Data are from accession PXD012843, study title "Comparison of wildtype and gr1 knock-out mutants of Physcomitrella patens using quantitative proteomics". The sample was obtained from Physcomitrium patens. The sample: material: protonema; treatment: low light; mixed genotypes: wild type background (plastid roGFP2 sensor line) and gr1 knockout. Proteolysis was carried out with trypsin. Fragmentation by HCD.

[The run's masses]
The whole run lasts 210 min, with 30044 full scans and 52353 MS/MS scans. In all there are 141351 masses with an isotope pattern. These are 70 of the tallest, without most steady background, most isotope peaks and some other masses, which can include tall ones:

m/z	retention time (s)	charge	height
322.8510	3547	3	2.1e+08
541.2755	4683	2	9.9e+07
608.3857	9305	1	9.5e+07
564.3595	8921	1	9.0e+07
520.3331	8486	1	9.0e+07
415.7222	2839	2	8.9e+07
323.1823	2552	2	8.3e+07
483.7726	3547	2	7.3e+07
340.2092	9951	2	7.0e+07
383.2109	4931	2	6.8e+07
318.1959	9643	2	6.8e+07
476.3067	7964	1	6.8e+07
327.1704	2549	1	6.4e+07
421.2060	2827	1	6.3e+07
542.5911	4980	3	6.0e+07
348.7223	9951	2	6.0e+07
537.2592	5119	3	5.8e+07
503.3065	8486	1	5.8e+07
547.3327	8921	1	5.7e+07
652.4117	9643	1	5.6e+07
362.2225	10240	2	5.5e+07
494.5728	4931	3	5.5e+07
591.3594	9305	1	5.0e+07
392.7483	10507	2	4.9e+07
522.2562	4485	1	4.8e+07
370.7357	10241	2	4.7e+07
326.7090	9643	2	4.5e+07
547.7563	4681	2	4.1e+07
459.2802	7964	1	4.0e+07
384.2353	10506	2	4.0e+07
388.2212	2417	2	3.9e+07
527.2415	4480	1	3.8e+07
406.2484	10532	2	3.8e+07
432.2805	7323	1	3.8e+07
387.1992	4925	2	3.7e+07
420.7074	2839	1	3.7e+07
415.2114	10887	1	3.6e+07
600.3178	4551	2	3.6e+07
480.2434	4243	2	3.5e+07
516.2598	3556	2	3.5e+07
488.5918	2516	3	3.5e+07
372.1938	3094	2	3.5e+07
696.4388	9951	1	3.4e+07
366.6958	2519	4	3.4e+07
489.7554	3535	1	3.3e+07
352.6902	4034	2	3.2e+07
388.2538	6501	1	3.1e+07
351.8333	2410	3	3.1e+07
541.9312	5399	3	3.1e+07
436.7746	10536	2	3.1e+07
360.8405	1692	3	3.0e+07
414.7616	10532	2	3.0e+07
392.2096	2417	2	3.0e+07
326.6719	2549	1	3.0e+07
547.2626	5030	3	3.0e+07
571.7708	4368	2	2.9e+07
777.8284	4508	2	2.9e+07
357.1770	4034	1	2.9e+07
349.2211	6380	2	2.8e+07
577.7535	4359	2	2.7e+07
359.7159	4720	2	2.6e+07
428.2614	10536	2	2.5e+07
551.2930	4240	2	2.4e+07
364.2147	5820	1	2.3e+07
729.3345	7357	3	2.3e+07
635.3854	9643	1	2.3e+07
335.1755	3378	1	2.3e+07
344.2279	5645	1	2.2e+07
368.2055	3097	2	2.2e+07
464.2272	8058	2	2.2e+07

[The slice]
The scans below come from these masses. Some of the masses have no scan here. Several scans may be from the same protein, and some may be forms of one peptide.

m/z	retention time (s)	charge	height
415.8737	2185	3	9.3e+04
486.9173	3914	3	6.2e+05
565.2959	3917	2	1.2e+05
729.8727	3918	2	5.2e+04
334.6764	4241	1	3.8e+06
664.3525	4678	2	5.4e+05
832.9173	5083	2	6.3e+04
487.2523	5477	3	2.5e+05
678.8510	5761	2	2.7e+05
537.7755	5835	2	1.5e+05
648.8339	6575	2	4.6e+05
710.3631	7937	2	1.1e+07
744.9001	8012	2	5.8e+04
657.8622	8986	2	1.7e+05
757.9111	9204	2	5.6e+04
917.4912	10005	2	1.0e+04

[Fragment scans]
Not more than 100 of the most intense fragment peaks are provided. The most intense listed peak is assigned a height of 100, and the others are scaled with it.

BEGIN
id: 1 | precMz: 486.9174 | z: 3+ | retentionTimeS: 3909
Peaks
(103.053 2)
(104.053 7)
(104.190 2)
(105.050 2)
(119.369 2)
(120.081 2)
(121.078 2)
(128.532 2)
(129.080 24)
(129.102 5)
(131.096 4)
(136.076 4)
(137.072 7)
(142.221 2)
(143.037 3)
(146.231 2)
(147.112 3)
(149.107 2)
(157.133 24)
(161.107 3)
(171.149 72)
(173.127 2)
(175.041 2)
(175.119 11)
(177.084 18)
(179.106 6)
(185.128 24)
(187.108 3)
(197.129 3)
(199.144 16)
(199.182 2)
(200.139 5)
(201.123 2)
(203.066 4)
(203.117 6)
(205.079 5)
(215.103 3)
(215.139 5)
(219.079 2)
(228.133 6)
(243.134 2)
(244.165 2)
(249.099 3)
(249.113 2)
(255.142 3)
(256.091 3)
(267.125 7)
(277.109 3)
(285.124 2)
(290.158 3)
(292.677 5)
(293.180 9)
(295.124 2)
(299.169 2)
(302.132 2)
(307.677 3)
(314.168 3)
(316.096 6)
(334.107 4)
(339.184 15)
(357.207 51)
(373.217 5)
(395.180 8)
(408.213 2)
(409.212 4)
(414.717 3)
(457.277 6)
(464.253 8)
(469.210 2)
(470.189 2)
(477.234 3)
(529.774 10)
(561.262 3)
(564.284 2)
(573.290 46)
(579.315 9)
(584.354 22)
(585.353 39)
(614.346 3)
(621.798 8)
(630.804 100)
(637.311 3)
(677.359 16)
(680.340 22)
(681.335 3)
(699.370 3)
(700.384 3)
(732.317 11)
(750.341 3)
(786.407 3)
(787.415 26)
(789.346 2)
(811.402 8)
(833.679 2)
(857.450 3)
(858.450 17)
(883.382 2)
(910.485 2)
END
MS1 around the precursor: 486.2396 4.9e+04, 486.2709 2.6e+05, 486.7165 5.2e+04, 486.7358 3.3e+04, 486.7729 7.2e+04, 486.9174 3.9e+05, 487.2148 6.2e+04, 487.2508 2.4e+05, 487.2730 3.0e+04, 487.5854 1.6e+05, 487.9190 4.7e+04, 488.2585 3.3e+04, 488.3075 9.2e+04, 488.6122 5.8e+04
Fragment annotation: 630.804 (y11^2); 171.149 (a2); 357.207 (y6^2); 573.290 (y10^2); 680.340 (y12^2); 199.144 (b2); 175.119 (y1); 529.774 (y9^2); 464.253 (y8^2); 811.402 (y7-NH3); 621.798 (y11-H2O^2); 104.053 (immonium M); 316.096 (internal DSM-H2O); 373.217 (y3); 203.066 (internal DS); 334.107 (internal DSM); 187.108 (internal VD-CO); 314.168 (b3); 414.717 (y7^2); 215.103 (internal VD); 564.284 (y10-H2O^2); 910.485 (y8-NH3); 302.132 (internal VDS); 219.079 (internal SM)
Match: VVDSMVDSPRPTR - confident
Source protein: Pyruvate kinase (LOC112296103, A9T5Z0)

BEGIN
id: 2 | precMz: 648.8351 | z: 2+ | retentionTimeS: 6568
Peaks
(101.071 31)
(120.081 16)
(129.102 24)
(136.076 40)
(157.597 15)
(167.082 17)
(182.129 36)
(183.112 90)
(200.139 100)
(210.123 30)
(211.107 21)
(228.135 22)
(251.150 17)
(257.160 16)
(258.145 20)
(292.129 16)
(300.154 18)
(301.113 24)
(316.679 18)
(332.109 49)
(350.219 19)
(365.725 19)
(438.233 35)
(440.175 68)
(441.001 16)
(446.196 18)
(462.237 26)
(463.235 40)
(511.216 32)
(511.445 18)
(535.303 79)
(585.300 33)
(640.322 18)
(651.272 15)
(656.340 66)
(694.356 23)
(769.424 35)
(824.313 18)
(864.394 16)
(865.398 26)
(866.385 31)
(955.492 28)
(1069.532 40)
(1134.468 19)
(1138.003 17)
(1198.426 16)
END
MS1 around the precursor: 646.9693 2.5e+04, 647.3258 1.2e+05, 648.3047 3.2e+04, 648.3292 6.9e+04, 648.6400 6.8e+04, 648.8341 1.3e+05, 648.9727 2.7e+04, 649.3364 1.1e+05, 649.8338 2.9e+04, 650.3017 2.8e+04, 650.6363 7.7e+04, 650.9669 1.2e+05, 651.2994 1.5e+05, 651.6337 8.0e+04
Fragment annotation: 200.139 (a2); 440.175 (b4-NH3); 656.340 (y5); 136.076 (immonium Y); 1069.532 (y9); 769.424 (y6); 438.233 (y3); 585.300 (y4); 511.216 (b5-NH3); 101.071 (a1); 210.123 (b2-H2O); 955.492 (y8); 301.113 (internal NDA); 129.102 (y1-H2O); 694.356 (b7-H2O); 228.135 (b2); 211.107 (b2-NH3); 258.145 (y2-NH3); 640.322 (precursor-NH3^2); 300.154 (internal DAI); 257.160 (y2-H2O); 292.129 (internal YQ); 120.081 (immonium F)
Match: QVNDAIAFYQK - confident
Source protein: VOC domain-containing protein (LOC112290555, A9T8B7)

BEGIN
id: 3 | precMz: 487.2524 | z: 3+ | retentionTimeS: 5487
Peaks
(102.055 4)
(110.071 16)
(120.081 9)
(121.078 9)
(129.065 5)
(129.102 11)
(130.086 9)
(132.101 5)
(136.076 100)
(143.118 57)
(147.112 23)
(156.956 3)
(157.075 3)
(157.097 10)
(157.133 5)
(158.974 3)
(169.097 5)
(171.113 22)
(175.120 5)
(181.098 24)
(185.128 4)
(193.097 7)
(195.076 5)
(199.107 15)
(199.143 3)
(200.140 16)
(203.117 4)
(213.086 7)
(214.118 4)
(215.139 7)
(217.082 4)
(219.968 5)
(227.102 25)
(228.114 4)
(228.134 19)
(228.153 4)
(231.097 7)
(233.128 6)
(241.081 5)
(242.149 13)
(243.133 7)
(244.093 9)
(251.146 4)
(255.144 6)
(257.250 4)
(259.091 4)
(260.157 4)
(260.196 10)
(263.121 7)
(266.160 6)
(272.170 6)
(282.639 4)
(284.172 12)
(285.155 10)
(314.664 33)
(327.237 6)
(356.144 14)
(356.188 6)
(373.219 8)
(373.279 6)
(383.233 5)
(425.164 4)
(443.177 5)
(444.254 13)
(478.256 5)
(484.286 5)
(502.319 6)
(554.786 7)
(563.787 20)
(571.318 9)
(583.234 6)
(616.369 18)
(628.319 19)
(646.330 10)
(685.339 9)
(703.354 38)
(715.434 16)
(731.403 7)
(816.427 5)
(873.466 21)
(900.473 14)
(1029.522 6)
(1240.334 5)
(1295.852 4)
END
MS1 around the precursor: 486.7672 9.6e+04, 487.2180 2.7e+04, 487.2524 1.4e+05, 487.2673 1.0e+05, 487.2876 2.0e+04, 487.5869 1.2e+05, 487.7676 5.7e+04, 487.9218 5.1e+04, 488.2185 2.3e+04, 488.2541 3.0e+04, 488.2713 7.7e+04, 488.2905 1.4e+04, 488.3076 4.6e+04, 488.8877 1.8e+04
Fragment annotation: 136.076 (immonium Y); 143.118 (a2); 147.112 (y1); 171.113 (b2); 563.787 (y10^2); 110.071 (immonium H); 356.144 (internal PEE); 900.473 (y8); 284.172 (y2); 129.102 (y1-H2O); 571.318 (y5); 130.086 (y1-NH3); 554.786 (y10-H2O^2); 266.160 (y2-H2O); 1029.522 (y9); 383.233 (y3); 484.286 (y4); 443.177 (internal PEES); 102.055 (immonium E)
Match: GLYPEESISTVHK - confident
Source protein: Pyruvate kinase (LOC112296103, A9T5Z0)

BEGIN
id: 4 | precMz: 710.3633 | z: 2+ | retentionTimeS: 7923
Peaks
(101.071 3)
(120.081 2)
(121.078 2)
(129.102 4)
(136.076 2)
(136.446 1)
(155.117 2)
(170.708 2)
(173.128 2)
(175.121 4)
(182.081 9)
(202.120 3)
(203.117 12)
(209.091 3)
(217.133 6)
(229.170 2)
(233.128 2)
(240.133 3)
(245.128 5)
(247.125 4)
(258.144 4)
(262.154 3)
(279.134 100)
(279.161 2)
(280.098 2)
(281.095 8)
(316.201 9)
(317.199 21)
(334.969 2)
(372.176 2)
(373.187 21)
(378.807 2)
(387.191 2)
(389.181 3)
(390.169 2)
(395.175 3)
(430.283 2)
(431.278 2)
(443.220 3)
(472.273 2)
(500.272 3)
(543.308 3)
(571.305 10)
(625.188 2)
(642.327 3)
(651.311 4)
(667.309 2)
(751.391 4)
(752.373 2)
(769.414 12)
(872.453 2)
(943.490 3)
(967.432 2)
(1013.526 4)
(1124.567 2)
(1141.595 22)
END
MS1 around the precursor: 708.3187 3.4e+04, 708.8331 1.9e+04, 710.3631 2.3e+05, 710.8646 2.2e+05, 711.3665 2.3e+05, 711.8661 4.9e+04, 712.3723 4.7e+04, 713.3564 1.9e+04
Fragment annotation: 373.187 (y3-H2O); 769.414 (b7); 245.128 (y2-NH3); 651.311 (y5); 751.391 (b7-H2O); 175.121 (y1); 262.154 (y2); 543.308 (b5); 752.373 (b7-NH3)
Match: KVDISEPM[+15.9949]LESR - fairly confident
Source protein: NPH3 domain-containing protein (LOC112290235, A0A7I4AHF1)

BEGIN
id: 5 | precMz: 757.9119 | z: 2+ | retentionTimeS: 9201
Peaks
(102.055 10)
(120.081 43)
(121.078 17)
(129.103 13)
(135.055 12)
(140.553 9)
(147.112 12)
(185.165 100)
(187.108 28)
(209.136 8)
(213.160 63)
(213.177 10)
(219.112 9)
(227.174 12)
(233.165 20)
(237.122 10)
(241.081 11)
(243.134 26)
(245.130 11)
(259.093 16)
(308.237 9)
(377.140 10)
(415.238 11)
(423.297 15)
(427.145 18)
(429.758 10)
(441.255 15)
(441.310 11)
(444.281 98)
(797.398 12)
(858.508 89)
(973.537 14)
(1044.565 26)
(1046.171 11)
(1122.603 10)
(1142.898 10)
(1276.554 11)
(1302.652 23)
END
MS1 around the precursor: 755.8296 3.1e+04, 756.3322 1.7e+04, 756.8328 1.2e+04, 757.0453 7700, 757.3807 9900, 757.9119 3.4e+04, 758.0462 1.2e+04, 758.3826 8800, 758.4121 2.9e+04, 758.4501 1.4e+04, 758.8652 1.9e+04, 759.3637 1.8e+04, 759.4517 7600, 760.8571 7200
Fragment annotation: 185.165 (a2); 444.281 (y4); 858.508 (y8); 213.160 (b2); 120.081 (immonium F); 243.134 (internal LE); 1044.565 (y10); 1302.652 (y12); 259.093 (internal EE); 973.537 (y9); 129.103 (y1-H2O); 147.112 (y1); 241.081 (internal EE-H2O); 245.130 (internal PF); 429.758 (y8^2); 102.055 (immonium E)
Match: VLEEADPFGLPTVK - fairly confident
Source protein: Phosphoglycerate kinase (LOC112287899, A9TR23)

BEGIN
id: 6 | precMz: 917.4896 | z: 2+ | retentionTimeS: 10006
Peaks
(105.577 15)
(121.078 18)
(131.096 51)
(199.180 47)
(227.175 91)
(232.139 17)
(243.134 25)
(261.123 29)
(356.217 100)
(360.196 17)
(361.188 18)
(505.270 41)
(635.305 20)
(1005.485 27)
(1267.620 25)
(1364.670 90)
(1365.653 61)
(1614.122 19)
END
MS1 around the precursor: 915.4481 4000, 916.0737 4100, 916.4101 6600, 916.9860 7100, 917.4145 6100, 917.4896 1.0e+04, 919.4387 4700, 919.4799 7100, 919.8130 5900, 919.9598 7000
Fragment annotation: 356.217 (b3); 227.175 (b2); 1364.670 (y12); 199.180 (a2); 261.123 (internal PY); 1005.485 (y9); 1267.620 (y11); 243.134 (internal LE); 361.188 (y3); 232.139 (y2)
Match: ILELPYVVESDTLEGR with an M+1 precursor - fairly confident
Source protein: a variant or close relative of Phosphoglycerate kinase (LOC112287899, A9TR23)

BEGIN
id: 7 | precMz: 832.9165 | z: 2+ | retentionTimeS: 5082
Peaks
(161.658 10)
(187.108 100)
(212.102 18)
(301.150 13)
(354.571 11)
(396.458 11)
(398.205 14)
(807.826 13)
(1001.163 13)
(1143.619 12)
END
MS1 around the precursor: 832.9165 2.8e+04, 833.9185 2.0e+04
Fragment annotation: 187.108 (y2); 212.102 (internal PN); 398.205 (y4); 301.150 (y3)
Match: ENATVTVVHSQTPNPA - tentative
Source protein: Uncharacterized protein (LOC112274919, A0A2K1INC1), if the peptide is right

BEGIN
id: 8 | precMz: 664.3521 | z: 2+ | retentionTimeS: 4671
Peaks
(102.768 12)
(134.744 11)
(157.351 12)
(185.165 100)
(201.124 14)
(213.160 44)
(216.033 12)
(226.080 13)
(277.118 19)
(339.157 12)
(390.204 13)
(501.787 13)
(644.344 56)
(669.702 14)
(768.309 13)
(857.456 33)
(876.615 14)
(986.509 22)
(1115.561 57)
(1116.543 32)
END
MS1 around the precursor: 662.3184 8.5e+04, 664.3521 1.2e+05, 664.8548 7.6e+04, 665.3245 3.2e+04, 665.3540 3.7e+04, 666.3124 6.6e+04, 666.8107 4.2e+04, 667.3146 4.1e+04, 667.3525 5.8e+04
Fragment annotation: 185.165 (a2); 1115.561 (y9); 644.344 (y5); 213.160 (b2); 857.456 (y7); 986.509 (y8)
Match: LVEENVNNQLR - fairly confident
Source protein: Eukaryotic translation initiation factor 3 subunit L (PHYPA_031216, A9TY01)

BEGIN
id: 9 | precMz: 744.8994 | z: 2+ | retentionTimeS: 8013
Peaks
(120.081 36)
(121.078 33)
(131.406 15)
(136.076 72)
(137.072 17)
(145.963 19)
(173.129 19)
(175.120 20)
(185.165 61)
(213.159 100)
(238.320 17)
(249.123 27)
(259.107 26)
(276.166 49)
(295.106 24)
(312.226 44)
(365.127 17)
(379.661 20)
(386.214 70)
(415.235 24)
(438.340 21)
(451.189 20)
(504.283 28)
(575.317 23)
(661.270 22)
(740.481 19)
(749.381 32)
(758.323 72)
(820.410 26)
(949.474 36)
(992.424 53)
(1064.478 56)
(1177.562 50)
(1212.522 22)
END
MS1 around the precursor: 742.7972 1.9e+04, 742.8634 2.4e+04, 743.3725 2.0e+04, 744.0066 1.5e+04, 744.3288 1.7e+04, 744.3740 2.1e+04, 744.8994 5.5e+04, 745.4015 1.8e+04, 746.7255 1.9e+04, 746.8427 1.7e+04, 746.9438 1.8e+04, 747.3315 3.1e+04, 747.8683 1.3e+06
Fragment annotation: 213.159 (b2); 185.165 (a2); 1064.478 (y10); 1177.562 (y11); 276.166 (y2); 312.226 (b3); 949.474 (y9); 749.381 (y7); 820.410 (y8); 175.120 (y1)
Match: VLVLDEATASVDTR - confident
Source protein: Uncharacterized protein (LOC112294503, A0A2K1J3F4)

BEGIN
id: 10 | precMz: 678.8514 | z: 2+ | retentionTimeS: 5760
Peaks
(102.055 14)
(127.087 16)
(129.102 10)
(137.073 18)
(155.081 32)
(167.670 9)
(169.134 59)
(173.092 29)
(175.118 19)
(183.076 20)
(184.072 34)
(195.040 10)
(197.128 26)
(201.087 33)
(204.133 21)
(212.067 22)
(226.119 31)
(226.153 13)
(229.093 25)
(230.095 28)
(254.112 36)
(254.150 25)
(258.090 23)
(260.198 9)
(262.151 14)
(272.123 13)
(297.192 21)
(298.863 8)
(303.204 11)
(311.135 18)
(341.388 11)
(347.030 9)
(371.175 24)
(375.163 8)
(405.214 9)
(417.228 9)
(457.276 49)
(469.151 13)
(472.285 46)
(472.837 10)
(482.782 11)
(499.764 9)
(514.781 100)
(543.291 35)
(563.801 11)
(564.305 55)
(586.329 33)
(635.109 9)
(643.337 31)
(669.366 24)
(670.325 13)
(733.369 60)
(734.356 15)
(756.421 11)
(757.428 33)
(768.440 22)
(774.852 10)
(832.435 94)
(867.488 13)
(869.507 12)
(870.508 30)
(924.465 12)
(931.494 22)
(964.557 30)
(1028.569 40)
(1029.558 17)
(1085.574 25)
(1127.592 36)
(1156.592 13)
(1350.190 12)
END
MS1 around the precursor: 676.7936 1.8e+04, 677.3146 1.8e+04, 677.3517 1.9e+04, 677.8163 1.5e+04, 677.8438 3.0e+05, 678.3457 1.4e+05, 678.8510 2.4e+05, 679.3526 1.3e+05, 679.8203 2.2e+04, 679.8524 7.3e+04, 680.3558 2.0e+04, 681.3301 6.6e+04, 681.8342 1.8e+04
Fragment annotation: 514.781 (y9^2); 832.435 (y7); 733.369 (y6); 169.134 (internal PV-CO); 472.285 (y4); 254.112 (b3-H2O); 543.291 (y10^2); 201.087 (b2); 586.329 (y5); 155.081 (internal GP); 226.119 (internal AGP); 964.557 (y9-CH4SO); 173.092 (a2); 197.128 (internal PV); 254.150 (internal GPV); 1085.574 (y10); 669.366 (y6-CH4SO); 931.494 (y8); 183.076 (b2-H2O); 175.118 (y1); 311.135 (b4-H2O); 127.087 (internal GP-CO); 102.055 (a1); 262.151 (y2); 272.123 (b3); 482.782 (y9-CH4SO^2)
Match: EAAGPVVM[+15.9949]NPISR - confident
Source protein: Uncharacterized protein (LOC112294047, A0A2K1J348)
Probable co-eluting peptide: NNPC[+57.0215]LIGEPGVGK/2 at m/z 677.84, with 204.133 (y2); 229.093 (b2); 303.204 (y3); 457.276 (y5); 643.337 (y7); 756.421 (y8); 869.507 (y9)

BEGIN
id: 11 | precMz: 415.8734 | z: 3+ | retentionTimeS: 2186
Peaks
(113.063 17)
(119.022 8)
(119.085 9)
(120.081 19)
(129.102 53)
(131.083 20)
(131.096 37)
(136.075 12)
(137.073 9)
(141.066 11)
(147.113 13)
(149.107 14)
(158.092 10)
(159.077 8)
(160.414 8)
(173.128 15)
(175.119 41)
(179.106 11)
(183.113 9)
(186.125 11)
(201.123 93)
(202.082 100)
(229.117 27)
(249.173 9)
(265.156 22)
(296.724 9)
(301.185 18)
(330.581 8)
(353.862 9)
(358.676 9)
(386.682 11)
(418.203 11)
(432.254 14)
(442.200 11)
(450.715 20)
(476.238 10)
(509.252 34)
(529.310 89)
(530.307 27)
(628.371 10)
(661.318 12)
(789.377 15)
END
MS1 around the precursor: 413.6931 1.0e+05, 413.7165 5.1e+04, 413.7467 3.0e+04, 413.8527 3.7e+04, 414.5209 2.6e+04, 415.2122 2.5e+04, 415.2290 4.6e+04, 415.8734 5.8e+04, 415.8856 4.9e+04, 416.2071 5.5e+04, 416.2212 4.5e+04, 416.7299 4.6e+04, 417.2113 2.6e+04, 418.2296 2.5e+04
Fragment annotation: 201.123 (a2); 175.119 (y1); 509.252 (y8^2); 229.117 (b2); 450.715 (y7-H2O^2); 789.377 (y6); 661.318 (y5); 418.203 (y3); 386.682 (y6-NH3^2); 158.092 (y1-NH3)
Match: DLVEQDKNER - confident
Source protein: Phosphoglycerate kinase (LOC112287899, A9TR23)

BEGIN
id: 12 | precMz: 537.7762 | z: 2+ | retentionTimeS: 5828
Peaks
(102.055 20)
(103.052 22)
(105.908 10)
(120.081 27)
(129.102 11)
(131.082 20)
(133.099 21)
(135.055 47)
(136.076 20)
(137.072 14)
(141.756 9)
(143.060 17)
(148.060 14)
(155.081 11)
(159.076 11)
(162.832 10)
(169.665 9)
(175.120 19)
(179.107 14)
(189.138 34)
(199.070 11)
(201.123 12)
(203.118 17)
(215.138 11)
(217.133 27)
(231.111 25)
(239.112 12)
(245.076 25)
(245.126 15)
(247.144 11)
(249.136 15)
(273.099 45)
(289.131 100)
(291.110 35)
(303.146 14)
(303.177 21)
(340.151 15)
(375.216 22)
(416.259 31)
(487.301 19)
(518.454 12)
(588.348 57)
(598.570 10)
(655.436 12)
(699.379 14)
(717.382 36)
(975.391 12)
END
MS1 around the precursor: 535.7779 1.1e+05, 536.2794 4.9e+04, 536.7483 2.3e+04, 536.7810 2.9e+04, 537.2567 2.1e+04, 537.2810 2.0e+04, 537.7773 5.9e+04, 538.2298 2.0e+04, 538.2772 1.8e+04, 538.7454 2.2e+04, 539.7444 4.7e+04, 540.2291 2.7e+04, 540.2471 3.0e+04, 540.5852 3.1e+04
Fragment annotation: 588.348 (y5); 717.382 (y6); 416.259 (y3); 245.076 (b2); 303.177 (y2); 102.055 (a1); 487.301 (y4); 175.120 (y1); 340.151 (b3-H2O); 699.379 (y6-H2O)
Match: EDLETALQR - confident
Source protein: Protein TIC 22, chloroplastic (LOC112283574, A9TPR1)

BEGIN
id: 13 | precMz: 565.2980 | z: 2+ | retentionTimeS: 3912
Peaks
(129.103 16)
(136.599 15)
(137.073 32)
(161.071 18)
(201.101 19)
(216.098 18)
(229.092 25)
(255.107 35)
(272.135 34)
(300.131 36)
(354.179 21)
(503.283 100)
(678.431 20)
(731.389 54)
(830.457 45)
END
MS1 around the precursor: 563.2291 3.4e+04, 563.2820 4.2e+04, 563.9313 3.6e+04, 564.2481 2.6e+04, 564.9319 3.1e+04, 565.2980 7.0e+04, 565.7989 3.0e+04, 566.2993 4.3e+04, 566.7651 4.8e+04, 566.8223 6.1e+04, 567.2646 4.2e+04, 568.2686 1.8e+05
Fragment annotation: 503.283 (y5); 731.389 (y7); 830.457 (y8); 300.131 (b5); 272.135 (a5); 229.092 (b4); 129.103 (y1-H2O)
Match: GGGGAVDIPASTK - fairly confident
Source protein: GBF-interacting protein 1 N-terminal domain-containing protein (LOC112286695, A0A2K1K2L4)

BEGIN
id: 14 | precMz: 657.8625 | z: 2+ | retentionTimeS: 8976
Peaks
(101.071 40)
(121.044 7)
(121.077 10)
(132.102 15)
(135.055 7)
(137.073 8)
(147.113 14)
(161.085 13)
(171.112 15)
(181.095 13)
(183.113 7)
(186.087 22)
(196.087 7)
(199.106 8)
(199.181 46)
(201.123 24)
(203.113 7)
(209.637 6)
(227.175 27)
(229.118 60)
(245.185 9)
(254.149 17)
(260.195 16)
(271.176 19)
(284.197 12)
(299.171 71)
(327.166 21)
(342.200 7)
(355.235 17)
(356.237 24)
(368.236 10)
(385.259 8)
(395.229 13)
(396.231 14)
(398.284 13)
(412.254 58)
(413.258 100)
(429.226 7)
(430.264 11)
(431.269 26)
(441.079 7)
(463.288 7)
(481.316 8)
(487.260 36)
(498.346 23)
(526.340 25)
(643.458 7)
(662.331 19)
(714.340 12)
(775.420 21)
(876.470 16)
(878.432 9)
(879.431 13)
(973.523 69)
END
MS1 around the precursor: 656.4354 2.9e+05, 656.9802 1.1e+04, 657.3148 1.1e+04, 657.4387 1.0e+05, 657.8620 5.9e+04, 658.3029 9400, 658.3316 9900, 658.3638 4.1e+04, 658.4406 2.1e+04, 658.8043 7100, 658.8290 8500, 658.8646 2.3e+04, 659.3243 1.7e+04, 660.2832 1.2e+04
Fragment annotation: 973.523 (y9); 229.118 (b2); 487.260 (y9^2); 201.123 (a2); 775.420 (y7); 662.331 (y6); 260.195 (y2); 876.470 (y8); 147.113 (y1); 429.226 (y4-NH3); 342.200 (b3)
Match: IDLPTLSEADLK - confident
Source protein: Pyruvate kinase (LOC112296103, A9T5Z0)

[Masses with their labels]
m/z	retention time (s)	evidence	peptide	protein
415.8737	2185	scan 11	DLVEQDKNER	Phosphoglycerate kinase (A9TR23)
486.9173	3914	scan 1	VVDSMVDSPRPTR	Pyruvate kinase (A9T5Z0)
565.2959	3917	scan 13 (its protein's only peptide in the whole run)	GGGGAVDIPASTK	GBF-interacting protein 1 N-terminal domain-containing protein (A0A2K1K2L4) (rests on one peptide)
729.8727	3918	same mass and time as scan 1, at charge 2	VVDSMVDSPRPTR	Pyruvate kinase (A9T5Z0)
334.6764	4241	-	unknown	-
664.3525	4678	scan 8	LVEENVNNQLR	Eukaryotic translation initiation factor 3 subunit L (A9TY01)
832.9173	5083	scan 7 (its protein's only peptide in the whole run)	ENATVTVVHSQTPNPA (uncertain)	Uncharacterized protein (A0A2K1INC1), if the peptide is right (rests on one peptide)
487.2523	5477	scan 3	GLYPEESISTVHK	Pyruvate kinase (A9T5Z0)
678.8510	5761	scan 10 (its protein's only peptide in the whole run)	EAAGPVVM[+15.9949]NPISR	Uncharacterized protein (A0A2K1J348) (rests on one peptide)
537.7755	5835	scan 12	EDLETALQR	Protein TIC 22, chloroplastic (A9TPR1)
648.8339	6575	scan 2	QVNDAIAFYQK	VOC domain-containing protein (A9T8B7)
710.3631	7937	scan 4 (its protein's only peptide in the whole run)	KVDISEPM[+15.9949]LESR	NPH3 domain-containing protein (A0A7I4AHF1) (rests on one peptide)
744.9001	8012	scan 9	VLVLDEATASVDTR	Uncharacterized protein (A0A2K1J3F4)
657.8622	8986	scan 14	IDLPTLSEADLK	Pyruvate kinase (A9T5Z0)
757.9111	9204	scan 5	VLEEADPFGLPTVK	Phosphoglycerate kinase (A9TR23)
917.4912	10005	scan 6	ILELPYVVESDTLEGR with an M+1 precursor	a variant or close relative of Phosphoglycerate kinase (A9TR23)

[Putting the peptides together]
- Scans 1, 3 and 14: 3 peptides of Pyruvate kinase (LOC112296103, A9T5Z0). These scans cover residues 199-210, 315-327 and 353-365 of its 526 residues.
- Scans 5, 6 and 11: 3 peptides of Phosphoglycerate kinase (LOC112287899, A9TR23) or of its close relatives.